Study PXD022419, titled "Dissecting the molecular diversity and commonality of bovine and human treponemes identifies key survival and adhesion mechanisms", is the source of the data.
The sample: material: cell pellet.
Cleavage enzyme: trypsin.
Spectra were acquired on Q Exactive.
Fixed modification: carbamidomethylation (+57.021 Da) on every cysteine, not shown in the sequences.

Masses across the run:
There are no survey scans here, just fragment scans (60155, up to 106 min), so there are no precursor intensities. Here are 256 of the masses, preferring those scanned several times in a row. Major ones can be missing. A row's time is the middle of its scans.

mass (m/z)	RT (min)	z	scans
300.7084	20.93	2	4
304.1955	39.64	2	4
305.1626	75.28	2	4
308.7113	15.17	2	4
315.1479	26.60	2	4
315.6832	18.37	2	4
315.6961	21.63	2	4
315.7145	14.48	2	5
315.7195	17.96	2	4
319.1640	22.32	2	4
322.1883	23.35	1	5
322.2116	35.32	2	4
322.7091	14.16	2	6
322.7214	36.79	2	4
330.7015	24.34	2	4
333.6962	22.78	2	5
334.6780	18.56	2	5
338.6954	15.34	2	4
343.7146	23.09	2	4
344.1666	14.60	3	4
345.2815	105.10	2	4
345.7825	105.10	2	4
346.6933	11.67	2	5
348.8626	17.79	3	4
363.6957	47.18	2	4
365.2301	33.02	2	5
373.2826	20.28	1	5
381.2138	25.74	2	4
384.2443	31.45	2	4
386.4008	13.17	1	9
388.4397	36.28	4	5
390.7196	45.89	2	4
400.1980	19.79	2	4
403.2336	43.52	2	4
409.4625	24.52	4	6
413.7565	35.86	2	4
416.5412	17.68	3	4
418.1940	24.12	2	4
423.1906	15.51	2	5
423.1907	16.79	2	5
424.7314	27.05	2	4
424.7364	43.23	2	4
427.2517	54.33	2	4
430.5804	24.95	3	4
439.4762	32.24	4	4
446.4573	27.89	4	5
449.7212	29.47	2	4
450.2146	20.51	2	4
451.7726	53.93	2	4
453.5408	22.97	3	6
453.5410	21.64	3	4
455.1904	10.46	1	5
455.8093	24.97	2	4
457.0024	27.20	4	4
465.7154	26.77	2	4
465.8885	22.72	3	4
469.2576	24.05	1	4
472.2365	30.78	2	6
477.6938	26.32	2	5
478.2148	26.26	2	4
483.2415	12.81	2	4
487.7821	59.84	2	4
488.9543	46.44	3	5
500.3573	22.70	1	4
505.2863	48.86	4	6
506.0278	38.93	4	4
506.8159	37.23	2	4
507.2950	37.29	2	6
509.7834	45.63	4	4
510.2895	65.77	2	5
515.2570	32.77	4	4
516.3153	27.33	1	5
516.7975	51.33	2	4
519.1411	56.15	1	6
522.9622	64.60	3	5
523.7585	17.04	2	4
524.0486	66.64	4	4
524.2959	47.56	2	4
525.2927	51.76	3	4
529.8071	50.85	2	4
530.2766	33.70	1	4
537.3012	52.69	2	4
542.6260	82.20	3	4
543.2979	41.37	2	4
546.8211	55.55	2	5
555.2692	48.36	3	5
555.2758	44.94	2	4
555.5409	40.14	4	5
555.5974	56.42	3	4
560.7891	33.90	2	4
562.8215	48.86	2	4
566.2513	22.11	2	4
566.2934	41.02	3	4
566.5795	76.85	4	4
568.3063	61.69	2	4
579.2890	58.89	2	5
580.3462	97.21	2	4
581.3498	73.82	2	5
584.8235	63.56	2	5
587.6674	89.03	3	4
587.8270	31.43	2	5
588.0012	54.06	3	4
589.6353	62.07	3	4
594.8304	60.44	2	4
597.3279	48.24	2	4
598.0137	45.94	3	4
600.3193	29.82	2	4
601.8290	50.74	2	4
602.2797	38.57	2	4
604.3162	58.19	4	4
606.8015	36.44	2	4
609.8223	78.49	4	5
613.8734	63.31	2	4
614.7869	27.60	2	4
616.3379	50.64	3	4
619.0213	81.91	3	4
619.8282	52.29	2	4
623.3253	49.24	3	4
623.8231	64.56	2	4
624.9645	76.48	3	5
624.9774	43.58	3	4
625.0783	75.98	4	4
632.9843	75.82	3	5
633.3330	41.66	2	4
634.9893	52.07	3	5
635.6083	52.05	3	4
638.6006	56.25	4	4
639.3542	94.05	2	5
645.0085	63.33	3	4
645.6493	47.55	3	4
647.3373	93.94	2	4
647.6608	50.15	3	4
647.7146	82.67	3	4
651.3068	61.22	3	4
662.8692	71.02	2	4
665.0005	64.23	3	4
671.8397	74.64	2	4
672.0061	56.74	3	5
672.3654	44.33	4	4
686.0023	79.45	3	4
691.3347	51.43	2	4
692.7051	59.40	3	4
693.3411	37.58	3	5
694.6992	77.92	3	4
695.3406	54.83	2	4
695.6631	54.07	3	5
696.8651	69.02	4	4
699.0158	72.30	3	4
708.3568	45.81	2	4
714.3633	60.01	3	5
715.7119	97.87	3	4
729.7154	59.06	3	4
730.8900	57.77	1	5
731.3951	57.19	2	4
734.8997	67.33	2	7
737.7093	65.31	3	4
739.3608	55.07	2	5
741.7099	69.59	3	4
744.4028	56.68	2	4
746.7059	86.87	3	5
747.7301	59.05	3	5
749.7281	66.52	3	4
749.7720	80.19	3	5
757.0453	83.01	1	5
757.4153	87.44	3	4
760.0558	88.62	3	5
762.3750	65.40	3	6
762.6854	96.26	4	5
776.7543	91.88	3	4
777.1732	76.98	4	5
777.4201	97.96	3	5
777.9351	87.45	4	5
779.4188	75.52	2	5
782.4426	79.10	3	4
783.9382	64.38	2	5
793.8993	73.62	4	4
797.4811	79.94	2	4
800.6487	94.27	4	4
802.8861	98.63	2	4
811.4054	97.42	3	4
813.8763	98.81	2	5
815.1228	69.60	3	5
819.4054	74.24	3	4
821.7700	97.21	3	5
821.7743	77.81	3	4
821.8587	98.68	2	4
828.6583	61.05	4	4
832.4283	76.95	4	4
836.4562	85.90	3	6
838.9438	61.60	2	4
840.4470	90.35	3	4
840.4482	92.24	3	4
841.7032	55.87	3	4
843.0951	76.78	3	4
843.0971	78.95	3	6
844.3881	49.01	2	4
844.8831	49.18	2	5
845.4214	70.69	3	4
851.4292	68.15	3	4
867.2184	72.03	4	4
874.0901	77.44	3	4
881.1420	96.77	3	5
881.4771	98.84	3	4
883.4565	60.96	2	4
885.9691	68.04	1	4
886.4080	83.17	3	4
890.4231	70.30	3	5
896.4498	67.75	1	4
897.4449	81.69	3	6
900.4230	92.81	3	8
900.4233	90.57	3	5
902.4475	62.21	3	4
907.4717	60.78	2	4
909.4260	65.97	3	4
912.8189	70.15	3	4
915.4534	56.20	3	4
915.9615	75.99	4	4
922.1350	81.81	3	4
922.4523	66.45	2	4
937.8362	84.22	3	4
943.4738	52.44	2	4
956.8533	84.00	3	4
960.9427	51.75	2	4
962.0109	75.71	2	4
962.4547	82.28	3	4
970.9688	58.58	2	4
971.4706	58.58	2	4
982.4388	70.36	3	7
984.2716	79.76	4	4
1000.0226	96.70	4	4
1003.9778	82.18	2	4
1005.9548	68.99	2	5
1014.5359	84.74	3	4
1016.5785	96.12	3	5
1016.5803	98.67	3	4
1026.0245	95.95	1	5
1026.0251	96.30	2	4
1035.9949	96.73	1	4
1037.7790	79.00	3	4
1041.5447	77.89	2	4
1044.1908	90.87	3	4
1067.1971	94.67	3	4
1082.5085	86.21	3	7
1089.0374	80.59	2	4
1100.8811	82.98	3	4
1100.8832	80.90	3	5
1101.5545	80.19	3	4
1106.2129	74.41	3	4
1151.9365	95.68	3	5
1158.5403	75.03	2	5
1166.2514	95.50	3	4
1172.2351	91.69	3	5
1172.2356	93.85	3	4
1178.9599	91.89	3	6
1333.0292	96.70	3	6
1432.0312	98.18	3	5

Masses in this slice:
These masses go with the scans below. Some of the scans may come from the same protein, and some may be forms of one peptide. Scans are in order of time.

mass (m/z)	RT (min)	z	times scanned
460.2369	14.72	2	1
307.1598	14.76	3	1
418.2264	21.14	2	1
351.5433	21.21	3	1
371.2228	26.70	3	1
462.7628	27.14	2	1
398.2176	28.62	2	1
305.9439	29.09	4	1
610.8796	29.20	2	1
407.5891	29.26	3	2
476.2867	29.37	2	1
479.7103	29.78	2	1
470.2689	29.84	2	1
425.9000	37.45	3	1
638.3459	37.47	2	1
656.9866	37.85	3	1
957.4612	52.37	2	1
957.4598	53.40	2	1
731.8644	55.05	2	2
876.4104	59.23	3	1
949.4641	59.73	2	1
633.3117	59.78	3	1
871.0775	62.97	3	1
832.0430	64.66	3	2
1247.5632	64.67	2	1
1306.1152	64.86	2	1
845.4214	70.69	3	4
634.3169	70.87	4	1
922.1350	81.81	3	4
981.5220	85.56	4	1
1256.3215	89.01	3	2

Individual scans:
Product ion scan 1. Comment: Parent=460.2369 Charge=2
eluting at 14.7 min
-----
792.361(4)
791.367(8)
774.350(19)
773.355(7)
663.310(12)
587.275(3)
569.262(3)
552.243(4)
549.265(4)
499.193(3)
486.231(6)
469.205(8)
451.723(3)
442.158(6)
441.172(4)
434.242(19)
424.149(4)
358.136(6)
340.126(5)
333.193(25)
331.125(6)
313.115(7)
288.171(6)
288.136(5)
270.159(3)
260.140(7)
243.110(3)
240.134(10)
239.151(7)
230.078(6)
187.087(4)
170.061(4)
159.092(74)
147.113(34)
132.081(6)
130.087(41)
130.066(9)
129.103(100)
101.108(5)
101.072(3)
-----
Ranking: {"KQNDTWK": "99%"}
Source protein: 5'-nucleotidase, C-terminal domain protein (Modular protein) (FUT82_02800, A0A0B7GW18, Treponema phagedenis)
Peaks accounted for: immonium Q (101.072), a_1 (101.108), y_1-H2O (129.103), y_1-NH3 (130.087), y_1 (147.113), immonium W (159.092), internal ND (230.078), b_2-H2O (239.151), b_2-NH3 (240.134), internal QN (243.110), internal TW-CO (260.140), internal TW (288.136), internal NDT-H2O (313.115), internal NDT (331.125), y_2 (333.193), internal QND (358.136), y_3 (434.242), p-NH3²⁺ (451.723), b_4-NH3 (469.205), b_4 (486.231), y_4 (549.265), b_5-H2O (569.262), b_5 (587.275), y_5 (663.310), b_6 (773.355), y_6-NH3 (774.350), y_6 (791.367)

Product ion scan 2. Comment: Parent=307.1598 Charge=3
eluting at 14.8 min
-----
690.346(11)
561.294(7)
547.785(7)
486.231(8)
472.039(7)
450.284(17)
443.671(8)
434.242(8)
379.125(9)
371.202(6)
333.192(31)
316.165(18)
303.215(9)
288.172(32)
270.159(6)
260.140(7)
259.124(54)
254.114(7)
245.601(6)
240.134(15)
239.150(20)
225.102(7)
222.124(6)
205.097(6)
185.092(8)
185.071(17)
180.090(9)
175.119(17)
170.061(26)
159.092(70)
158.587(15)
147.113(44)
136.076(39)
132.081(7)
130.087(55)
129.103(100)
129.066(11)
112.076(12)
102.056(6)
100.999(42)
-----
Same neutral mass as scan 1, at another charge and at about the same time. The peaks in common include scan 1's b_4, y_1, y_2 and y_3.
Ranking: {"KQNDTWK": "99%"}
Source protein: 5'-nucleotidase, C-terminal domain protein (Modular protein) (FUT82_02800, A0A0B7GW18, Treponema phagedenis)
Peaks accounted for: y_1-H2O (129.103), y_1-NH3 (130.087), y_1 (147.113), y_2-NH3²⁺ (158.587), immonium W (159.092), b_2-H2O (239.150), b_2-NH3 (240.134), y_2-NH3 (316.165), y_2 (333.192), b_3 (371.202), y_3 (434.242), b_4 (486.231)

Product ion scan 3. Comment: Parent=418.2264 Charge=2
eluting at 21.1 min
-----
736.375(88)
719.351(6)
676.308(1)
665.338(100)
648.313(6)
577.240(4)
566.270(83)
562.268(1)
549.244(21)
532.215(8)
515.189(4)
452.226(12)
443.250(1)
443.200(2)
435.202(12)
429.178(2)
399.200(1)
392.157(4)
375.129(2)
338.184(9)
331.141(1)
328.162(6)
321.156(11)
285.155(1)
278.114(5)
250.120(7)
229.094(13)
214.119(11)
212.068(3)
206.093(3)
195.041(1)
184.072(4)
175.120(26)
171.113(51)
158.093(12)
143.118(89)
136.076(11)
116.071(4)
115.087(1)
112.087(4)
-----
Ranking: {"VAVNNYR": "99%"}
Source protein: 5'-nucleotidase, C-terminal domain protein (Modular protein) (FUT82_02800, A0A0B7GW18, Treponema phagedenis)
Peaks accounted for: immonium R-NH3 (112.087), immonium Y (136.076), a_2 (143.118), y_1-NH3 (158.093), b_2 (171.113), y_1 (175.120), internal VN (214.119), internal NN (229.094), internal NY-CO (250.120), internal NY (278.114), internal AVN (285.155), y_2-NH3 (321.156), internal VNN (328.162), y_2 (338.184), internal NNY (392.157), internal AVNN (399.200), y_3-NH3 (435.202), y_3 (452.226), y_4-NH3 (549.244), y_4 (566.270), y_5-NH3 (648.313), y_5 (665.338), y_6-NH3 (719.351), y_6 (736.375)

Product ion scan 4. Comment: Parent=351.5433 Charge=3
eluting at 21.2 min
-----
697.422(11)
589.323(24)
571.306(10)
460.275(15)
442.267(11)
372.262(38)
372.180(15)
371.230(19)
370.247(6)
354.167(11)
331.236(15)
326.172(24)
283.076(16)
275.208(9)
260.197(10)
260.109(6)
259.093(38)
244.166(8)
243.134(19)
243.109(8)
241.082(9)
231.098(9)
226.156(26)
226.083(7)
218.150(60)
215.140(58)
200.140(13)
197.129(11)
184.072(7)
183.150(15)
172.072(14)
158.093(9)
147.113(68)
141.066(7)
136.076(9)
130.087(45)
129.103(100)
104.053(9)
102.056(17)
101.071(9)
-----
Ranking: {"INGAPIDPKK": "80%"}
Source protein: 5'-nucleotidase, C-terminal domain protein (Modular protein) (FUT82_02800, A0A0B7GW18, Treponema phagedenis), if the peptide is right
Peaks accounted for: y_1-H2O (129.103), y_1-NH3 (130.087), y_1 (147.113), a_2 (200.140), internal NGA (243.109), y_2 (275.208), internal PID (326.172), y_3 (372.262), y_6 (697.422)

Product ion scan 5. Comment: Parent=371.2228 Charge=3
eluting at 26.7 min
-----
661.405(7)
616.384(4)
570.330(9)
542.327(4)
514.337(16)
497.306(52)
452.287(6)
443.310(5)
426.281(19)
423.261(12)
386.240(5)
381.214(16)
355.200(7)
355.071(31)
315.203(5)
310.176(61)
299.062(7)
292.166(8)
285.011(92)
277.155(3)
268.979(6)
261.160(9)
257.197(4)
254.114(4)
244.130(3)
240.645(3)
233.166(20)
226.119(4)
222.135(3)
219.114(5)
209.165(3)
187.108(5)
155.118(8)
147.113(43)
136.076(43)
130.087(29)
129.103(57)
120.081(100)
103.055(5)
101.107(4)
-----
Ranking: {"KKDVAFIYK": "99%"}
Source protein: 5'-nucleotidase, C-terminal domain protein (Modular protein) (FUT82_02800, A0A0B7GW18, Treponema phagedenis)
Peaks accounted for: a_1 (101.107), immonium F (120.081), b_2²⁺ (129.103), y_1-NH3 (130.087), immonium Y (136.076), y_1 (147.113), internal AF (219.114), internal FI-CO (233.166), internal KD (244.130), b_2 (257.197), internal FI (261.160), y_4-NH3²⁺ (277.155), y_2-H2O (292.166), y_2 (310.176), b_3-NH3 (355.200), y_3 (423.261), a_5 (514.337), b_5 (542.327), y_4 (570.330)

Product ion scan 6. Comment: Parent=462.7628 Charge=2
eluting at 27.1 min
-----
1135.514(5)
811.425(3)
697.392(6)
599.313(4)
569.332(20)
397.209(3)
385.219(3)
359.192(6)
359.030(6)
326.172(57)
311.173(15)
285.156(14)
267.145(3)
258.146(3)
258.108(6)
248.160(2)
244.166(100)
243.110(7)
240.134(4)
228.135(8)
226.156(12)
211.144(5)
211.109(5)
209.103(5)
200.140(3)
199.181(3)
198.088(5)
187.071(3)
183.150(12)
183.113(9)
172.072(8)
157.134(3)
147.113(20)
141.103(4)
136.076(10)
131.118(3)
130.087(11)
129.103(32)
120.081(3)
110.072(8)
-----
Ranking: {"INGAPIDPK": "99%"}
Source protein: 5'-nucleotidase, C-terminal domain protein (Modular protein) (FUT82_02800, A0A0B7GW18, Treponema phagedenis)
Peaks accounted for: y_1-H2O (129.103), y_1-NH3 (130.087), y_1 (147.113), internal NG (172.072), internal PI-CO (183.150), a_2 (200.140), b_2-NH3 (211.109), internal PI (211.144), y_2-H2O (226.156), b_2 (228.135), internal NGA (243.110), y_2 (244.166), b_3-H2O (267.145), b_3 (285.156), internal PID (326.172), y_3 (359.192), y_8-H2O²⁺ (397.209), y_5 (569.332), y_7 (697.392), y_8 (811.425)

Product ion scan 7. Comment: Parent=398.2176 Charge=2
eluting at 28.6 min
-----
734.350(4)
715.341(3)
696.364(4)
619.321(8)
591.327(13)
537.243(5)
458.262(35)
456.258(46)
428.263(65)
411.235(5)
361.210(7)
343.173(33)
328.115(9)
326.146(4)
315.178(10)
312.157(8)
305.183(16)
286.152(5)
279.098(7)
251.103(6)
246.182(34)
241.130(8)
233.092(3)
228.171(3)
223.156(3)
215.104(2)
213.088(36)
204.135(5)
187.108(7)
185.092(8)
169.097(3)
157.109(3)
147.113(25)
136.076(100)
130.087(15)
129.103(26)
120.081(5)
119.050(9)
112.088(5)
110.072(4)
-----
Ranking: {"VDYITGK": "99%"}
Source protein: 5'-nucleotidase, C-terminal domain protein (Modular protein) (FUT82_02800, A0A0B7GW18, Treponema phagedenis)
Peaks accounted for: y_1-H2O (129.103), y_1-NH3 (130.087), immonium Y (136.076), y_1 (147.113), a_2 (187.108), y_2 (204.135), b_2 (215.104), y_3 (305.183), y_6 (696.364)

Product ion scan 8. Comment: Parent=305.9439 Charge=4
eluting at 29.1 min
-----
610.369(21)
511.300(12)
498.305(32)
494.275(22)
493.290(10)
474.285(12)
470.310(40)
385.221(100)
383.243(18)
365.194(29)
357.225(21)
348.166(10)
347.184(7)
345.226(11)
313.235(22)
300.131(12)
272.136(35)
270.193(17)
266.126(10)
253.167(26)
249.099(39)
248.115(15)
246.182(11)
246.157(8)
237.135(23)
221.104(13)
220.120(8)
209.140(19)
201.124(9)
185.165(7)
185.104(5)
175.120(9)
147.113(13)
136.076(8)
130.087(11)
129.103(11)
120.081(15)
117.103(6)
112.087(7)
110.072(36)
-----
Ranking: {"IRDLIVQHVK": "99%"}
Source protein: 5'-nucleotidase, C-terminal domain protein (Modular protein) (FUT82_02800, A0A0B7GW18, Treponema phagedenis)
Peaks accounted for: immonium H (110.072), immonium R-NH3 (112.087), y_1-H2O (129.103), y_1-NH3 (130.087), y_1 (147.113), internal HV-CO (209.140), internal HV (237.135), y_2 (246.182), b_2-NH3 (253.167), internal QH (266.126), b_2 (270.193), internal RD (272.136), a_3 (357.225), internal VQH (365.194), y_3 (383.243), b_3 (385.221), a_4 (470.310), y_4-H2O (493.290), y_4-NH3 (494.275), b_4 (498.305), y_4 (511.300), y_5 (610.369)

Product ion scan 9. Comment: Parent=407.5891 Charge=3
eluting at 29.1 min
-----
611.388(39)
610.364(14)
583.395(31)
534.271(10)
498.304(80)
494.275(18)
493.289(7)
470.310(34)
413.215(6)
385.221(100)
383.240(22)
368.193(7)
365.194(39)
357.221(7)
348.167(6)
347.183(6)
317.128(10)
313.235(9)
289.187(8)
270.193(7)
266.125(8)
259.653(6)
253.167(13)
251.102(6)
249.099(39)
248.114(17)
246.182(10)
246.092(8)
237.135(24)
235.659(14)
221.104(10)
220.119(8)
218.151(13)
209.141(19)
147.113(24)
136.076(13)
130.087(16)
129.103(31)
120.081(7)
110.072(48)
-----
The same neutral mass as scan 8, at another charge and at about the same time. Recurring here: scan 8's b_2, b_3, b_4, y_1, y_2, y_3 and y_5.
Ranking: {"IRDLIVQHVK": "99%"}
Source protein: 5'-nucleotidase, C-terminal domain protein (Modular protein) (FUT82_02800, A0A0B7GW18, Treponema phagedenis)
Peaks accounted for: immonium H (110.072), y_1-H2O (129.103), y_1-NH3 (130.087), y_1 (147.113), internal HV-CO (209.141), internal HV (237.135), y_2 (246.182), b_2-NH3 (253.167), internal QH (266.125), b_2 (270.193), a_3 (357.221), internal VQH (365.194), b_3-NH3 (368.193), y_3 (383.240), b_3 (385.221), a_4 (470.310), y_4-H2O (493.289), y_4-NH3 (494.275), b_4 (498.304), a_5 (583.395), y_5 (610.364), b_5 (611.388)

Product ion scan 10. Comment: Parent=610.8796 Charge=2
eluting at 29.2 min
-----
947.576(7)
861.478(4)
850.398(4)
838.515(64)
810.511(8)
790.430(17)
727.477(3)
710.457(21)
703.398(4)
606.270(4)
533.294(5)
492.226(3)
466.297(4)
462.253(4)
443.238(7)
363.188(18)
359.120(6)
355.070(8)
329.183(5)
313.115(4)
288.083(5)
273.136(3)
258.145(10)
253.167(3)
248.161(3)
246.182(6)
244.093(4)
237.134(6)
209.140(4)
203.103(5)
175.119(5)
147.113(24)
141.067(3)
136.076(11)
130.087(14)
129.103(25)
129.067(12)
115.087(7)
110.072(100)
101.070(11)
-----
Ranking: {"IRDLIVQHVK": "90%"}
Source protein: 5'-nucleotidase, C-terminal domain protein (Modular protein) (FUT82_02800, A0A0B7GW18, Treponema phagedenis)
Peaks accounted for: immonium Q (101.070), immonium H (110.072), y_1-H2O (129.103), y_1-NH3 (130.087), y_1 (147.113), internal HV-CO (209.140), internal HV (237.134), y_2 (246.182), b_2-NH3 (253.167), b_6 (710.457), b_7 (838.515)
Probable second peptide in the scan: AGDDASGLAVSEK (2+), giving b_2 (129.067), b_3 (244.093), b_4 (359.120), y_3 (363.188), y_4 (462.253), y_5 (533.294), y_7 (703.398), y_8 (790.430)

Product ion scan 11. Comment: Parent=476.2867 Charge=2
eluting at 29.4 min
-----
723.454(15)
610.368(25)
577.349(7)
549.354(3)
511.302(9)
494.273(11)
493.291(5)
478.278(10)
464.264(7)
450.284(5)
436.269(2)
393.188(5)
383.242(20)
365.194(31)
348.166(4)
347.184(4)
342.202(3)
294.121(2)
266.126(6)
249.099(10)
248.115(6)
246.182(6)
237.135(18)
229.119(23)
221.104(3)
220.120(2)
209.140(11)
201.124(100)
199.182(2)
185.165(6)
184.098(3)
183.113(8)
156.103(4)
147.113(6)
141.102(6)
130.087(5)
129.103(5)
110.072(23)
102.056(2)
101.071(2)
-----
Against scan 9, this peptide measures about 269.19 Da lighter. The peaks in common include that scan's y_1, y_2, y_3 and y_5. Moved by the same mass: scan 9's b_4 to 229.119 (b_2 here), b_5 to 342.202 (b_3 here).
Ranking: {"DLIVQHVK": "99%"}
Source protein: 5'-nucleotidase, C-terminal domain protein (Modular protein) (FUT82_02800, A0A0B7GW18, Treponema phagedenis)
Peaks accounted for: immonium Q (101.071), immonium H (110.072), y_1-H2O (129.103), y_1-NH3 (130.087), y_1 (147.113), a_2 (201.124), internal HV-CO (209.140), b_2 (229.119), internal HV (237.135), y_2 (246.182), internal QH (266.126), b_3 (342.202), internal VQH (365.194), y_3 (383.242), internal VQHV (464.264), internal IVQH (478.278), y_4-H2O (493.291), y_4-NH3 (494.273), y_4 (511.302), y_5 (610.368), y_6 (723.454)

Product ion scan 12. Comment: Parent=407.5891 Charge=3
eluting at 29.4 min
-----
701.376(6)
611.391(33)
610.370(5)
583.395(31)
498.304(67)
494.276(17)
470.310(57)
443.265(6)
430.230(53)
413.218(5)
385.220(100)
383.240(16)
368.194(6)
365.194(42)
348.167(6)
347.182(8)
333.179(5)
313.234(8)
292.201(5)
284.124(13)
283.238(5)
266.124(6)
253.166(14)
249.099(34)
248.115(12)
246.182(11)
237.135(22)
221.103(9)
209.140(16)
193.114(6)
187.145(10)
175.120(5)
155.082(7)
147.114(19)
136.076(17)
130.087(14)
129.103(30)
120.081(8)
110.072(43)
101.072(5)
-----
The same precursor as scan 9 and at about the same time. Shared peaks include that scan's b_3, b_4, b_5, y_1, y_2, y_3 and y_5.
Ranking: {"IRDLIVQHVK": "99%"}
Source protein: 5'-nucleotidase, C-terminal domain protein (Modular protein) (FUT82_02800, A0A0B7GW18, Treponema phagedenis)
Peaks accounted for: immonium Q (101.072), immonium H (110.072), y_1-H2O (129.103), y_1-NH3 (130.087), y_1 (147.114), b_3²⁺ (193.114), internal HV-CO (209.140), internal HV (237.135), y_2 (246.182), b_2-NH3 (253.166), internal QH (266.124), internal VQH (365.194), b_3-NH3 (368.194), y_3 (383.240), b_3 (385.220), a_4 (470.310), y_4-NH3 (494.276), b_4 (498.304), a_5 (583.395), y_5 (610.370), b_5 (611.391)

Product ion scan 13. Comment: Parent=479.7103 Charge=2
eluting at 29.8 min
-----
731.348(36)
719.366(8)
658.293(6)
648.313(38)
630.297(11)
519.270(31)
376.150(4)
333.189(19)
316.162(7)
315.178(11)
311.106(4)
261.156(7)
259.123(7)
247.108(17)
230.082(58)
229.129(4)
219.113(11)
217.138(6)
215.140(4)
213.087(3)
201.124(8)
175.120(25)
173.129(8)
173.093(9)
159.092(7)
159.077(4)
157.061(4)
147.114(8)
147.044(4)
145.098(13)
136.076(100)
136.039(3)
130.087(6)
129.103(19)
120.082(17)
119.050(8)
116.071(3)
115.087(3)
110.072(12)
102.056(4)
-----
Ranking: {"YM[+15.9949]EWSAR": "99%"}
Source protein: 5'-nucleotidase, C-terminal domain protein (Modular protein) (FUT82_02800, A0A0B7GW18, Treponema phagedenis)
Peaks accounted for: immonium E (102.056), immonium Y (136.076), internal SA (159.077), immonium W (159.092), y_1 (175.120), y_2-NH3 (229.129), b_2-CH4SO (247.108), b_2 (311.106), y_3-H2O (315.178), y_3-NH3 (316.162), y_3 (333.189), b_3-CH4SO (376.150), y_4 (519.270), y_5-H2O (630.297), y_5 (648.313), y_6-CH4SO (731.348)

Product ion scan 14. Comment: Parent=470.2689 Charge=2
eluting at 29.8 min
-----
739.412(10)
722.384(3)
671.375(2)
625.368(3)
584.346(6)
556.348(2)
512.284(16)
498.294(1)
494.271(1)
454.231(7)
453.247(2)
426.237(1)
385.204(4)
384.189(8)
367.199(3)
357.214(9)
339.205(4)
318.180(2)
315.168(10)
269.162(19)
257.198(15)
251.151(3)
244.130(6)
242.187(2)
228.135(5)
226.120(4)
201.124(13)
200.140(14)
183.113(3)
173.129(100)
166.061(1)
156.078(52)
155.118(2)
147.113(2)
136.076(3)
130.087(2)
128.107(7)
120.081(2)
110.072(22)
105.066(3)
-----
Ranking: {"SINIKDIH": "99%"}
Source protein: 5'-nucleotidase, C-terminal domain protein (Modular protein) (FUT82_02800, A0A0B7GW18, Treponema phagedenis)
Peaks accounted for: immonium H (110.072), y_1 (156.078), a_2 (173.129), b_2-H2O (183.113), internal IN-CO (200.140), b_2 (201.124), internal IN (228.135), internal IK (242.187), internal KD (244.130), y_2-H2O (251.151), y_2 (269.162), b_3 (315.168), internal IKD (357.214), y_3 (384.189), y_4-H2O (494.271), y_4 (512.284), b_5 (556.348), y_5 (625.368), b_6 (671.375), y_6-NH3 (722.384), y_6 (739.412)

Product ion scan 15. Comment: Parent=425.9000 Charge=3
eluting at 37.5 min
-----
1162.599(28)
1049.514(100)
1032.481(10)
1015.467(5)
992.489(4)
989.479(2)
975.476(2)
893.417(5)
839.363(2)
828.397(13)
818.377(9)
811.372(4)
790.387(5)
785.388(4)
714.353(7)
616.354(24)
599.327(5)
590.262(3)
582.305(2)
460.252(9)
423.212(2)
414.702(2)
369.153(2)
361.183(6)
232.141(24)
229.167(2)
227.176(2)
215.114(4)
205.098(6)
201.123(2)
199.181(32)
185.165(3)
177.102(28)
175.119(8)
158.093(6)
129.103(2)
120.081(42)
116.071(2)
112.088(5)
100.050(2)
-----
Ranking: {"LIGFNDRVEGR": "99%"}
Source protein: 5'-nucleotidase, C-terminal domain protein (Modular protein) (FUT82_02800, A0A0B7GW18, Treponema phagedenis)
Peaks accounted for: immonium R-NH3 (112.088), immonium F (120.081), y_1-NH3 (158.093), y_1 (175.119), internal GF-CO (177.102), a_2 (199.181), internal GF (205.098), y_2-NH3 (215.114), b_2 (227.176), y_2 (232.141), y_3 (361.183), y_7-NH3²⁺ (414.702), y_7²⁺ (423.212), y_4 (460.252), y_5-NH3 (599.327), y_5 (616.354), y_6-NH3 (714.353), y_7-NH3 (828.397), y_8 (992.489), y_9-NH3 (1032.481), y_9 (1049.514), y_10 (1162.599)

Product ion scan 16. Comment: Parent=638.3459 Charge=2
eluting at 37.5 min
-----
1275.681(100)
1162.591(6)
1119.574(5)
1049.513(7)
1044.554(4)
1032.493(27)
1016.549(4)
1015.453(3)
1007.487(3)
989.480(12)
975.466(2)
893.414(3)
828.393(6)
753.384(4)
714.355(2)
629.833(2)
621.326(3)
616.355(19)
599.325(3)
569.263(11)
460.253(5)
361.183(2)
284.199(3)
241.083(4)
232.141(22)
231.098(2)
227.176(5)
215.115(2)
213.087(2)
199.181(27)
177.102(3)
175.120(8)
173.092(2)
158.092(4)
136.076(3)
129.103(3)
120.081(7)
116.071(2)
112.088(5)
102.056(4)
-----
Same neutral mass as scan 15, at another charge and at about the same time. Shared peaks include that scan's b_2, y_1, y_2, y_3, y_4, y_5, y_9 and y_10.
Ranking: {"LIGFNDRVEGR": "99%"}
Source protein: 5'-nucleotidase, C-terminal domain protein (Modular protein) (FUT82_02800, A0A0B7GW18, Treponema phagedenis)
Peaks accounted for: immonium E (102.056), immonium R-NH3 (112.088), immonium F (120.081), y_1-NH3 (158.092), y_1 (175.120), a_2 (199.181), y_2-NH3 (215.115), b_2 (227.176), y_2 (232.141), b_3 (284.199), y_3 (361.183), y_4 (460.253), y_5-NH3 (599.325), y_5 (616.355), p-NH3²⁺ (629.833), y_6-NH3 (714.355), y_7-NH3 (828.393), y_8-NH3 (975.466), a_9 (1016.549), y_9-NH3 (1032.493), b_9 (1044.554), y_9 (1049.513), y_10 (1162.591), p (1275.681)

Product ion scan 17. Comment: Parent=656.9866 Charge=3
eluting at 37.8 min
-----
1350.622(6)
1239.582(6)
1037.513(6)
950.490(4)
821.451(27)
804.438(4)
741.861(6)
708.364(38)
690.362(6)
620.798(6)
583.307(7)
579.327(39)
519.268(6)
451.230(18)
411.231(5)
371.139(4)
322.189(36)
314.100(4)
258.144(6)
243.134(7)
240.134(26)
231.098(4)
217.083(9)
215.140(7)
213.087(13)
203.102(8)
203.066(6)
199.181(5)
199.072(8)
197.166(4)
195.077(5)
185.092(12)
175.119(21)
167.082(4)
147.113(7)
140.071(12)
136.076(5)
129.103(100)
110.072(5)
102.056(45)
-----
Ranking: {"ETEKIESDSELEKEFR": "99%"}
Source protein: 5'-nucleotidase, C-terminal domain protein (Modular protein) (FUT82_02800, A0A0B7GW18, Treponema phagedenis)
Peaks accounted for: a_1 (102.056), y_1 (175.119), internal ES-H2O (199.072), internal SD (203.066), a_2 (203.102), b_2-H2O (213.087), internal IE-CO (215.140), internal ES (217.083), b_2 (231.098), internal EK-H2O (240.134), internal IE (243.134), internal EK (258.144), y_2 (322.189), y_6²⁺ (411.231), y_3 (451.230), y_8²⁺ (519.268), y_4 (579.327), b_5-H2O (583.307), y_5-H2O (690.362), y_5 (708.364), y_6-NH3 (804.438), y_6 (821.451), y_7 (950.490), y_8 (1037.513), y_10 (1239.582), y_11-H2O (1350.622)

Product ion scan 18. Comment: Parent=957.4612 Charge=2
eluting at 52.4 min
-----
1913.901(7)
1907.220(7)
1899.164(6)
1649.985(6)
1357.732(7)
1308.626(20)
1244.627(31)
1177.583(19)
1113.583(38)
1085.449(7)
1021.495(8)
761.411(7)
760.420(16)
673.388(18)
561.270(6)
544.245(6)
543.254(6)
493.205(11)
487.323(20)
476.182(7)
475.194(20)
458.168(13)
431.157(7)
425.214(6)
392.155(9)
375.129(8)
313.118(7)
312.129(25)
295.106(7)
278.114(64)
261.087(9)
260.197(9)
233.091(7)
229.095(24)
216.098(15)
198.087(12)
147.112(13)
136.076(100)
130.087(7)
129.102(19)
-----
Ranking: {"YNNTLMGVNM[+15.9949]SGENLLK": "99%"}
Source protein: 5'-nucleotidase, C-terminal domain protein (Modular protein) (FUT82_02800, A0A0B7GW18, Treponema phagedenis)
Peaks accounted for: y_1-H2O (129.102), y_1-NH3 (130.087), immonium Y (136.076), y_1 (147.112), internal NT-H2O (198.087), internal NT (216.098), internal NN (229.095), y_2 (260.197), b_2-NH3 (261.087), b_2 (278.114), b_3-NH3 (375.129), b_3 (392.155), b_4-H2O (475.194), b_4-NH3 (476.182), y_4 (487.323), b_4 (493.205), y_6 (673.388), y_7 (760.420), y_9 (1021.495), y_11-CH4SO (1113.583), y_11 (1177.583), y_12-CH4SO (1244.627), y_12 (1308.626), p (1913.901)

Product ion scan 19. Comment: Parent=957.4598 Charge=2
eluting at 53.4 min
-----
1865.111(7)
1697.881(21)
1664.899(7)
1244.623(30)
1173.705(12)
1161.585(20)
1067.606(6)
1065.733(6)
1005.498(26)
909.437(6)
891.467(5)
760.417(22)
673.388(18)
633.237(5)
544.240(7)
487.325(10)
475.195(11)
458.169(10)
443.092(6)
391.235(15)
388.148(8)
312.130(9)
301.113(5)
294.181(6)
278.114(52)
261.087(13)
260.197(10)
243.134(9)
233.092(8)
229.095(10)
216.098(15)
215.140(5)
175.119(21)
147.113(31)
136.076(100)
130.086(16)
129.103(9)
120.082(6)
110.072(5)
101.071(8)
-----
The same precursor as scan 18. A modification may sit on another residue here, which would move the fragments between the two sites. Shared peaks include that scan's b_2, y_1, y_2, y_4, y_6 and y_7.
Ranking: {"YNNTLM[+15.9949]GVNMSGENLLK": "99%"}
Source protein: 5'-nucleotidase, C-terminal domain protein (Modular protein) (FUT82_02800, A0A0B7GW18, Treponema phagedenis)
Peaks accounted for: y_1-H2O (129.103), y_1-NH3 (130.086), immonium Y (136.076), y_1 (147.113), internal TL (215.140), internal NT (216.098), internal NN (229.095), y_2 (260.197), b_2-NH3 (261.087), b_2 (278.114), internal GEN (301.113), internal SGEN (388.148), b_4-H2O (475.195), y_4 (487.325), y_6 (673.388), y_7 (760.417), y_8 (891.467), y_9 (1005.498), y_11 (1161.585), y_12-CH4SO (1244.623)

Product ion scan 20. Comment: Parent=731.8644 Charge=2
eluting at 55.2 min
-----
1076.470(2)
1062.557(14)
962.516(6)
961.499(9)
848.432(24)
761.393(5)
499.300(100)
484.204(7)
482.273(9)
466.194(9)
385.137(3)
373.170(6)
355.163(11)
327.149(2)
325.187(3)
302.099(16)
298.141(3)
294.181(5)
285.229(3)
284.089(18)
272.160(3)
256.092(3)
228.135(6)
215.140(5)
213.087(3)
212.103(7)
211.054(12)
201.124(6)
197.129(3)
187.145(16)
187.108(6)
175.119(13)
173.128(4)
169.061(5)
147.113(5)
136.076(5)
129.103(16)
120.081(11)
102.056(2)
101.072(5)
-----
Ranking: {"EGDVTISFDPNIR": "99%"}
Source protein: 5'-nucleotidase, C-terminal domain protein (Modular protein) (FUT82_02800, A0A0B7GW18, Treponema phagedenis)
Peaks accounted for: a_1 (102.056), immonium F (120.081), b_2-H2O (169.061), internal VT-CO (173.128), y_1 (175.119), internal TI-CO (187.145), internal TI-H2O (197.129), internal VT (201.124), internal PN (212.103), internal DP (213.087), internal TI (215.140), internal NI (228.135), b_3-H2O (284.089), b_3 (302.099), internal PNI (325.187), internal GDVT (373.170), y_4-NH3 (482.273), b_5-H2O (484.204), y_4 (499.300), y_6 (761.393), y_7 (848.432), y_8 (961.499), y_9 (1062.557)

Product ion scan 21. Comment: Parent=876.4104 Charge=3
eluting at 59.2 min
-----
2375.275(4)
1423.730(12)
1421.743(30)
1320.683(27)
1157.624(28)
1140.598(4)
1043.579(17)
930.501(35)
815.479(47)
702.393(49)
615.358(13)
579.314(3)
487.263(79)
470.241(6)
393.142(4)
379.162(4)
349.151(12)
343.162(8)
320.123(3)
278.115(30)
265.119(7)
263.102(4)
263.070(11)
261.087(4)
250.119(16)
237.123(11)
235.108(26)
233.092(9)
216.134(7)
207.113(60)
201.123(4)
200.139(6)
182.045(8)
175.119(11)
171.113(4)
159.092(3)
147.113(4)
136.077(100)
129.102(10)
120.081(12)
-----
Ranking: {"AYNYDM[+15.9949]FDGITYNIDISKPAGSR": "99%"}
Source protein: 5'-nucleotidase, C-terminal domain protein (Modular protein) (FUT82_02800, A0A0B7GW18, Treponema phagedenis)
Peaks accounted for: immonium F (120.081), immonium Y (136.077), internal GI (171.113), y_1 (175.119), internal IS (201.123), a_2 (207.113), internal SK (216.134), b_2 (235.108), internal TY-CO (237.123), internal YN-CO (250.119), internal DM[+15.9949] (263.070), internal FD (263.102), internal TY (265.119), internal YN (278.115), internal FDG (320.123), internal NID (343.162), b_3 (349.151), internal TYN (379.162), internal NYD (393.142), y_5-NH3 (470.241), y_5 (487.263), y_11²⁺ (579.314), y_6 (615.358), y_7 (702.393), y_8 (815.479), y_9 (930.501), y_10 (1043.579), y_11-NH3 (1140.598), y_11 (1157.624), y_12 (1320.683), y_13 (1421.743)

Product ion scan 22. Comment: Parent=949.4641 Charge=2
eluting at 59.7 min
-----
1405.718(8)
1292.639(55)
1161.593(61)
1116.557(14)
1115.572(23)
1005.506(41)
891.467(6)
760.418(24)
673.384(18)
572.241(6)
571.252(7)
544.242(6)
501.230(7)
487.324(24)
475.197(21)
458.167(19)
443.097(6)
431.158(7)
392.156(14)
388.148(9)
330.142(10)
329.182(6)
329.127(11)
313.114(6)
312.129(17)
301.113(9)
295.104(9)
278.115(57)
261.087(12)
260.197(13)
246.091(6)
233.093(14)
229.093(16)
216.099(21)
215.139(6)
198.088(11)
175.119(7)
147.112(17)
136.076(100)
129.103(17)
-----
Relative to scan 19, this peptide measures about 15.99 Da lighter. Recurring here: scan 19's y_1, y_2, y_4, y_6, y_7, y_8, y_9 and y_11.
Ranking: {"YNNTLMGVNMSGENLLK": "99%"}
Source protein: 5'-nucleotidase, C-terminal domain protein (Modular protein) (FUT82_02800, A0A0B7GW18, Treponema phagedenis)
Peaks accounted for: y_1-H2O (129.103), immonium Y (136.076), y_1 (147.112), internal NT-H2O (198.088), internal TL (215.139), internal NT (216.099), internal NN (229.093), internal NM (246.091), y_2 (260.197), b_2-NH3 (261.087), b_2 (278.115), internal GEN (301.113), internal NNT-H2O (312.129), internal NTL (329.182), internal NNT (330.142), internal SGEN (388.148), b_3 (392.156), b_4-H2O (475.197), y_4 (487.324), y_6 (673.384), y_7 (760.418), y_8 (891.467), y_9 (1005.506), y_11 (1161.593), y_12 (1292.639), y_13 (1405.718)

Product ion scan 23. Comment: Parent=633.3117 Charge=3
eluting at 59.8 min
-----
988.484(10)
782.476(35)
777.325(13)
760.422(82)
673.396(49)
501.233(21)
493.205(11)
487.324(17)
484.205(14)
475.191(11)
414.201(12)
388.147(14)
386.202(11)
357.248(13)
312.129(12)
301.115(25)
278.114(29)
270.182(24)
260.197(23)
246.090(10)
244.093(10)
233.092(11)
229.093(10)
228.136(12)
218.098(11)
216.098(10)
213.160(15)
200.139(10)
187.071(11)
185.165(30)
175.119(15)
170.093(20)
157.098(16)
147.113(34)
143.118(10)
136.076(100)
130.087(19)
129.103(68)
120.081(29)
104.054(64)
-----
The same neutral mass as scan 22, at another charge and at about the same time. Shared peaks include that scan's b_2, y_1, y_2, y_4 and y_7.
Ranking: {"YNNTLMGVNMSGENLLK": "90%"}
Source protein: 5'-nucleotidase, C-terminal domain protein (Modular protein) (FUT82_02800, A0A0B7GW18, Treponema phagedenis)
Peaks accounted for: immonium M (104.054), y_1-H2O (129.103), y_1-NH3 (130.087), immonium Y (136.076), y_1 (147.113), internal GV (157.098), internal GE (187.071), internal NL-CO (200.139), internal NT (216.098), internal NM-CO (218.098), internal NL (228.136), internal NN (229.093), internal EN (244.093), internal NM (246.090), y_2 (260.197), b_2 (278.114), internal GEN (301.115), internal SGEN (388.147), internal GENL (414.201), b_4-H2O (475.191), y_4 (487.324), b_4 (493.205), y_7 (760.422), b_7-NH3 (777.325), y_9-NH3 (988.484)

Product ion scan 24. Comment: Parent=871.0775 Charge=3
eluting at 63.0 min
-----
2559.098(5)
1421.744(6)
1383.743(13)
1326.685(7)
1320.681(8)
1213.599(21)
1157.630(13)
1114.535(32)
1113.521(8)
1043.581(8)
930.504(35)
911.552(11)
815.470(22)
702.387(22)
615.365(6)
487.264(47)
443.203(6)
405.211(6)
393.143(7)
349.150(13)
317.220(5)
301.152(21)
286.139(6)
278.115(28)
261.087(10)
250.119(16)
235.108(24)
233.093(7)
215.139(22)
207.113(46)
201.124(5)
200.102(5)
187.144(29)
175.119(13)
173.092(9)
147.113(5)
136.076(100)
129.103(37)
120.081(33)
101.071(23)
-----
Compared with scan 21, this peptide measures about 16.00 Da lighter. Shared peaks include that scan's y_6, y_7, y_8, y_9, y_10, y_11, y_12 and y_13.
Ranking: {"AYNYDMFDGITYNIDISKPAGSR": "99%"}
Source protein: 5'-nucleotidase, C-terminal domain protein (Modular protein) (FUT82_02800, A0A0B7GW18, Treponema phagedenis)
Peaks accounted for: immonium F (120.081), immonium Y (136.076), y_1 (175.119), internal IT-CO (187.144), internal IS (201.124), a_2 (207.113), internal IT (215.139), b_2 (235.108), internal YN-CO (250.119), internal YN (278.115), internal DGI (286.139), b_3 (349.150), internal NYD (393.143), y_5 (487.264), y_6 (615.365), y_7 (702.387), y_8 (815.470), y_9 (930.504), y_10 (1043.581), y_11 (1157.630), y_12 (1320.681), y_13 (1421.744)

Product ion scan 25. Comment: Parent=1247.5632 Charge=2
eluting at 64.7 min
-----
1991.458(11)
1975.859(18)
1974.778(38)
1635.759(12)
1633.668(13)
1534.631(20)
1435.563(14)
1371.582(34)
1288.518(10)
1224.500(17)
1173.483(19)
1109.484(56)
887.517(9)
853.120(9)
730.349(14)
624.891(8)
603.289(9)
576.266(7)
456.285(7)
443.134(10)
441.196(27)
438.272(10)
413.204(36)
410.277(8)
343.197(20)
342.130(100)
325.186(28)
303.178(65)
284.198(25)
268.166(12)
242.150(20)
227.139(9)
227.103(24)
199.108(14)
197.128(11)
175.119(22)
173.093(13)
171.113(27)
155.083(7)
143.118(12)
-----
Ranking: {"LGLATPEDVYFDSYETM[+15.9949]QDAGR": "90%"}
Source protein: 5'-nucleotidase, C-terminal domain protein (Modular protein) (FUT82_02800, A0A0B7GW18, Treponema phagedenis)
Peaks accounted for: a_2 (143.118), b_2 (171.113), y_1 (175.119), internal GLA (242.150), b_3 (284.198), y_3 (303.178), internal PED (342.130), internal GLAT (343.197), b_5-H2O (438.272), internal PEDV (441.196), b_5 (456.285), y_7-CH4SO (730.349), y_10-CH4SO (1109.484), y_10 (1173.483), y_11 (1288.518), y_12-CH4SO (1371.582), y_12 (1435.563)

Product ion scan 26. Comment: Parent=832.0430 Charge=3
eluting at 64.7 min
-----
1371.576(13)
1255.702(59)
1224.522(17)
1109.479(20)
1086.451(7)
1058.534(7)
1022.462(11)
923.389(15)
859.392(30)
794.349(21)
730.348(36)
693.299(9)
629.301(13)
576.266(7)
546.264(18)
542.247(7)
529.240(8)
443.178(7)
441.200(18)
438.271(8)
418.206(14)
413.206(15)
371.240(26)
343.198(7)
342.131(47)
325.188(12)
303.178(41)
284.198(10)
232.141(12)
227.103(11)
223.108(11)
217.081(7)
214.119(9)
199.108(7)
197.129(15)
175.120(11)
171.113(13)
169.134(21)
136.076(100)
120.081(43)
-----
Same neutral mass as scan 25, in a different charge state and at about the same time. The peaks in common include scan 25's b_2, b_3, y_1 and y_3.
Ranking: {"LGLATPEDVYFDSYETM[+15.9949]QDAGR": "99%"}
Source protein: 5'-nucleotidase, C-terminal domain protein (Modular protein) (FUT82_02800, A0A0B7GW18, Treponema phagedenis)
Peaks accounted for: immonium F (120.081), immonium Y (136.076), b_2 (171.113), y_1 (175.120), internal TP (199.108), internal PE (227.103), y_2 (232.141), b_3 (284.198), y_3 (303.178), internal PED (342.131), internal GLAT (343.198), y_4 (418.206), b_5-H2O (438.271), internal PEDV (441.200), internal TPED (443.178), y_5-NH3 (529.240), y_5 (546.264), y_6-CH4SO (629.301), y_6 (693.299), y_7-CH4SO (730.348), y_7 (794.349), y_8-CH4SO (859.392), y_8 (923.389), y_9-CH4SO (1022.462), y_9 (1086.451), y_11-CH4SO (1224.522), y_12-CH4SO (1371.576)

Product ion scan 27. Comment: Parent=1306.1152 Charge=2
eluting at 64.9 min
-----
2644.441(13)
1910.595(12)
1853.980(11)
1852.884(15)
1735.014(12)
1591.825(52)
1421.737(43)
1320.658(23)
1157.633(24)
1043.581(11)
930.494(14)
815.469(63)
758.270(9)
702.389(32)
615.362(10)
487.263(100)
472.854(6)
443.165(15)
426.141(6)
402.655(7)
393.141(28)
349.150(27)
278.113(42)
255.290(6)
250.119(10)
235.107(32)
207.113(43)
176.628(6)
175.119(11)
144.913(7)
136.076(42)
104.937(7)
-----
Same neutral mass as scan 24, in a different charge state, but 2 min later. Recurring here: scan 24's y_5, y_6, y_7, y_8, y_9, y_10, y_11 and y_13.
Ranking: {"AYNYDMFDGITYNIDISKPAGSR": "99%"}
Source protein: 5'-nucleotidase, C-terminal domain protein (Modular protein) (FUT82_02800, A0A0B7GW18, Treponema phagedenis)
Peaks accounted for: immonium Y (136.076), y_1 (175.119), a_2 (207.113), b_2 (235.107), internal YN-CO (250.119), internal YN (278.113), b_3 (349.150), internal NYD (393.141), y_5 (487.263), y_6 (615.362), y_7 (702.389), b_6 (758.270), y_8 (815.469), y_9 (930.494), y_10 (1043.581), y_11 (1157.633), y_13 (1421.737), y_15 (1591.825)

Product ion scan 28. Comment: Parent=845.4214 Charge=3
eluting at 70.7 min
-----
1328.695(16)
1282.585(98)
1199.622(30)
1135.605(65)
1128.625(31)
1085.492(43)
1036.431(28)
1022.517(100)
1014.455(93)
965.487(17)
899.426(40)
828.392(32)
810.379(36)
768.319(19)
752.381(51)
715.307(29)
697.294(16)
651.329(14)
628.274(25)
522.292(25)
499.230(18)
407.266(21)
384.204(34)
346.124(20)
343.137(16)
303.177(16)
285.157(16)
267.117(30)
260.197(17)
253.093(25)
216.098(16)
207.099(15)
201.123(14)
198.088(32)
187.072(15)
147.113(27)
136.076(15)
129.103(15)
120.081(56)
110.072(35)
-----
Ranking: {"FVHDESLADANTVIGNVTEDFIK": "99%"}
Source protein: 5'-nucleotidase, C-terminal domain protein (Modular protein) (FUT82_02800, A0A0B7GW18, Treponema phagedenis)
Peaks accounted for: immonium H (110.072), immonium F (120.081), y_1-H2O (129.103), y_1 (147.113), internal AD (187.072), internal NT-H2O (198.088), internal SL (201.123), internal NT (216.098), internal HD (253.093), y_2 (260.197), internal IGN (285.157), internal TED (346.124), b_3 (384.204), y_3 (407.266), b_4 (499.230), y_4 (522.292), b_5 (628.274), b_6-H2O (697.294), b_6 (715.307), y_6 (752.381), b_7-H2O (810.379), b_7 (828.392), b_8 (899.426), y_8 (965.487), b_9 (1014.455), y_9 (1022.517), b_10 (1085.492), y_10 (1135.605)

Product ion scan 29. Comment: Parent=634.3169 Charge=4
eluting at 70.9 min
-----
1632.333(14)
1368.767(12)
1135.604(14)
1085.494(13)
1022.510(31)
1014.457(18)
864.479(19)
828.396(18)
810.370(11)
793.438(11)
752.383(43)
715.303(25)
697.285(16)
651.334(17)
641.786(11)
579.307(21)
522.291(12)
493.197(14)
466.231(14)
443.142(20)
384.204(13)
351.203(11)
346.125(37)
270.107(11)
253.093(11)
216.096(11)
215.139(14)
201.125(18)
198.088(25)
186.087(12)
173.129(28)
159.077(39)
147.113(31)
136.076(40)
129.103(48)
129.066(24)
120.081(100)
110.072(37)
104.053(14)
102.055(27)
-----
The same neutral mass as scan 28, at another charge and at about the same time. Shared peaks include that scan's b_7, b_9, b_10, y_1, y_4, y_6, y_9 and y_10.
Ranking: {"FVHDESLADANTVIGNVTEDFIK": "99%"}
Source protein: 5'-nucleotidase, C-terminal domain protein (Modular protein) (FUT82_02800, A0A0B7GW18, Treponema phagedenis)
Peaks accounted for: immonium E (102.055), immonium H (110.072), immonium F (120.081), y_1-H2O (129.103), y_1 (147.113), internal SL-CO (173.129), internal AN (186.087), internal NT-H2O (198.088), internal SL (201.125), internal NT (216.096), internal HD (253.093), internal TED (346.125), b_3 (384.204), internal TEDF (493.197), y_4 (522.291), b_12-H2O²⁺ (641.786), y_5 (651.334), b_6-H2O (697.285), b_6 (715.303), y_6 (752.383), b_7-H2O (810.370), b_7 (828.396), b_9 (1014.457), y_9 (1022.510), b_10 (1085.494), y_10 (1135.604)

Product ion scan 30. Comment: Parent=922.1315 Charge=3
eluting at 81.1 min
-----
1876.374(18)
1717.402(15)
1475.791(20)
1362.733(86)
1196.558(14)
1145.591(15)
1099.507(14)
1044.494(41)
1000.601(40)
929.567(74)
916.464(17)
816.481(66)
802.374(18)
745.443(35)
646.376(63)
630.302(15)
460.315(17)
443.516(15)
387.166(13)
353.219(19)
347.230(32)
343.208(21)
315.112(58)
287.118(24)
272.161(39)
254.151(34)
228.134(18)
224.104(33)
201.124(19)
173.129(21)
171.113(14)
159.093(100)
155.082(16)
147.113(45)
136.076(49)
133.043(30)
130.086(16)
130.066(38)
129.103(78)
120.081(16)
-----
Ranking: {"N[+0.9840]GDKTWVLEPGCYGWALAVGEITVK": "90%"}
Source protein: 5'-nucleotidase, C-terminal domain protein (Modular protein) (FUT82_02800, A0A0B7GW18, Treponema phagedenis)
Peaks accounted for: y_1-H2O (129.103), y_1-NH3 (130.086), immonium C(cam) (133.043), immonium Y (136.076), y_1 (147.113), internal PG (155.082), immonium W (159.093), internal AV (171.113), internal TV-CO (173.129), internal TV (201.124), internal AVG (228.134), internal PGC (315.112), y_3 (347.230), y_4 (460.315), y_6 (646.376), y_7 (745.443), b_7 (802.374), y_8 (816.481), y_9 (929.567), y_10 (1000.601), b_9 (1044.494)

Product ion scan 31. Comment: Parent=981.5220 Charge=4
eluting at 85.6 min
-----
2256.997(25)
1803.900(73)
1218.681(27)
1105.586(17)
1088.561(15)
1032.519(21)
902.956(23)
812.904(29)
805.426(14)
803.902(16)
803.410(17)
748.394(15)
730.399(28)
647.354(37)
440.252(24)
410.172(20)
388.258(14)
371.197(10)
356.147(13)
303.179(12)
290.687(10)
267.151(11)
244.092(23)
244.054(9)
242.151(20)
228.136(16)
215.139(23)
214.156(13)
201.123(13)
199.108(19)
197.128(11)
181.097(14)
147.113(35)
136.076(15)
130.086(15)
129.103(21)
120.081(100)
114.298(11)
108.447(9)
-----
Ranking: {"RVDYITGKEEVTTMPTIQLEDTALIDFINEVQLK": "90%"}
Source protein: 5'-nucleotidase, C-terminal domain protein (Modular protein) (FUT82_02800, A0A0B7GW18, Treponema phagedenis)
Peaks accounted for: immonium F (120.081), y_1-H2O (129.103), y_1-NH3 (130.086), immonium Y (136.076), y_1 (147.113), internal PT-H2O (181.097), internal IT-H2O (197.128), internal PT (199.108), internal VT (201.123), internal IQ-CO (214.156), internal IT (215.139), internal IN (228.136), internal IQ (242.151), internal NE (244.092), b_3 (371.197), y_3 (388.258), internal PTIQ (440.252), b_5 (647.354), y_6 (730.399), b_6 (748.394), b_14-H2O²⁺ (803.410), b_14-NH3²⁺ (803.902), b_7 (805.426), b_16-NH3²⁺ (902.956), b_19²⁺ (1088.561), y_9 (1105.586), y_10 (1218.681), b_16-H2O (1803.900)

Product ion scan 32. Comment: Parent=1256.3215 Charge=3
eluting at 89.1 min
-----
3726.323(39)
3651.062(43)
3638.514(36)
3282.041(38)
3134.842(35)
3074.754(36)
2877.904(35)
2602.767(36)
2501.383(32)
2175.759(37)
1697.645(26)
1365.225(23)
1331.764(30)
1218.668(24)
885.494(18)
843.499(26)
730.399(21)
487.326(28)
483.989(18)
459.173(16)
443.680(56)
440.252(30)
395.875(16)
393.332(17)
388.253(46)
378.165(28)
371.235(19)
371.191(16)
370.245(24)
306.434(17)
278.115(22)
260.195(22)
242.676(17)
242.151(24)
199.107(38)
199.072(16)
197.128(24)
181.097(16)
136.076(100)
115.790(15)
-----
Compared with scan 31, the neutral mass is about 156.12 Da lighter. The peaks in common include that scan's y_3, y_6 and y_10.
Ranking: {"VDYITGKEEVTTMPTIQLEDTALIDFINEVQLK": "90%"}
Source protein: 5'-nucleotidase, C-terminal domain protein (Modular protein) (FUT82_02800, A0A0B7GW18, Treponema phagedenis)
Peaks accounted for: immonium Y (136.076), y_2 (260.195), y_3-H2O (370.245), internal QLE (371.191), y_3-NH3 (371.235), b_3 (378.165), y_3 (388.253), internal PTIQ (440.252), y_4 (487.326), y_6 (730.399), y_7 (843.499), y_10 (1218.668), y_11 (1331.764)

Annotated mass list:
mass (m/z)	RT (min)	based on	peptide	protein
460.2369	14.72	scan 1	KQNDTWK	5'-nucleotidase, C-terminal domain protein (Modular protein) (A0A0B7GW18)
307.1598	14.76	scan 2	KQNDTWK	5'-nucleotidase, C-terminal domain protein (Modular protein) (A0A0B7GW18)
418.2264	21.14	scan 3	VAVNNYR	5'-nucleotidase, C-terminal domain protein (Modular protein) (A0A0B7GW18)
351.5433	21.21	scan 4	INGAPIDPKK (uncertain)	5'-nucleotidase, C-terminal domain protein (Modular protein) (A0A0B7GW18), if the peptide is right
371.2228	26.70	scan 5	KKDVAFIYK	5'-nucleotidase, C-terminal domain protein (Modular protein) (A0A0B7GW18)
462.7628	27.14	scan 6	INGAPIDPK	5'-nucleotidase, C-terminal domain protein (Modular protein) (A0A0B7GW18)
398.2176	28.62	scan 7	VDYITGK	5'-nucleotidase, C-terminal domain protein (Modular protein) (A0A0B7GW18)
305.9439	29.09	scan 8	IRDLIVQHVK	5'-nucleotidase, C-terminal domain protein (Modular protein) (A0A0B7GW18)
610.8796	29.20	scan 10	IRDLIVQHVK	5'-nucleotidase, C-terminal domain protein (Modular protein) (A0A0B7GW18)
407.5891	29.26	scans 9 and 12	IRDLIVQHVK	5'-nucleotidase, C-terminal domain protein (Modular protein) (A0A0B7GW18)
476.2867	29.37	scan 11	DLIVQHVK	5'-nucleotidase, C-terminal domain protein (Modular protein) (A0A0B7GW18)
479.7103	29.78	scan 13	YM[+15.9949]EWSAR	5'-nucleotidase, C-terminal domain protein (Modular protein) (A0A0B7GW18)
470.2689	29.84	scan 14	SINIKDIH	5'-nucleotidase, C-terminal domain protein (Modular protein) (A0A0B7GW18)
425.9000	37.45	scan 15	LIGFNDRVEGR	5'-nucleotidase, C-terminal domain protein (Modular protein) (A0A0B7GW18)
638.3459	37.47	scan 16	LIGFNDRVEGR	5'-nucleotidase, C-terminal domain protein (Modular protein) (A0A0B7GW18)
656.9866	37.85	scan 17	ETEKIESDSELEKEFR	5'-nucleotidase, C-terminal domain protein (Modular protein) (A0A0B7GW18)
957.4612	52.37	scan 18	YNNTLMGVNM[+15.9949]SGENLLK	5'-nucleotidase, C-terminal domain protein (Modular protein) (A0A0B7GW18)
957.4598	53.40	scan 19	YNNTLM[+15.9949]GVNMSGENLLK	5'-nucleotidase, C-terminal domain protein (Modular protein) (A0A0B7GW18)
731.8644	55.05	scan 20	EGDVTISFDPNIR	5'-nucleotidase, C-terminal domain protein (Modular protein) (A0A0B7GW18)
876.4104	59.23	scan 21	AYNYDM[+15.9949]FDGITYNIDISKPAGSR	5'-nucleotidase, C-terminal domain protein (Modular protein) (A0A0B7GW18)
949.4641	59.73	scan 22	YNNTLMGVNMSGENLLK	5'-nucleotidase, C-terminal domain protein (Modular protein) (A0A0B7GW18)
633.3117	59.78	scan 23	YNNTLMGVNMSGENLLK	5'-nucleotidase, C-terminal domain protein (Modular protein) (A0A0B7GW18)
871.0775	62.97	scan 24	AYNYDMFDGITYNIDISKPAGSR	5'-nucleotidase, C-terminal domain protein (Modular protein) (A0A0B7GW18)
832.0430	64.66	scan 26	LGLATPEDVYFDSYETM[+15.9949]QDAGR	5'-nucleotidase, C-terminal domain protein (Modular protein) (A0A0B7GW18)
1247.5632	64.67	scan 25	LGLATPEDVYFDSYETM[+15.9949]QDAGR	5'-nucleotidase, C-terminal domain protein (Modular protein) (A0A0B7GW18)
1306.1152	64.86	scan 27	AYNYDMFDGITYNIDISKPAGSR	5'-nucleotidase, C-terminal domain protein (Modular protein) (A0A0B7GW18)
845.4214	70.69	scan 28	FVHDESLADANTVIGNVTEDFIK	5'-nucleotidase, C-terminal domain protein (Modular protein) (A0A0B7GW18)
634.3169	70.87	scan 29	FVHDESLADANTVIGNVTEDFIK	5'-nucleotidase, C-terminal domain protein (Modular protein) (A0A0B7GW18)
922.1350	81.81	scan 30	N[+0.9840]GDKTWVLEPGCYGWALAVGEITVK	5'-nucleotidase, C-terminal domain protein (Modular protein) (A0A0B7GW18)
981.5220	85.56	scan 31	RVDYITGKEEVTTMPTIQLEDTALIDFINEVQLK	5'-nucleotidase, C-terminal domain protein (Modular protein) (A0A0B7GW18)
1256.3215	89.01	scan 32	VDYITGKEEVTTMPTIQLEDTALIDFINEVQLK	5'-nucleotidase, C-terminal domain protein (Modular protein) (A0A0B7GW18)

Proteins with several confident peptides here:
- Scans 1, 2, 3, 5, 6, 7, 8, 9, 10, 11, 12, 13, 14, 15, 16, 17, 18, 19, 20, 21, 22, 23, 24, 25, 26, 27, 28, 29, 30, 31 and 32: 19 peptides of 5'-nucleotidase, C-terminal domain protein (Modular protein) (FUT82_02800, A0A0B7GW18, Treponema phagedenis). These scans cover residues 295-326, 336-408, 433-465, 472-507, 513-521, 526-532, 539-570, 585-595 and 622-629 of its 629 residues. Scan 4 may belong here too.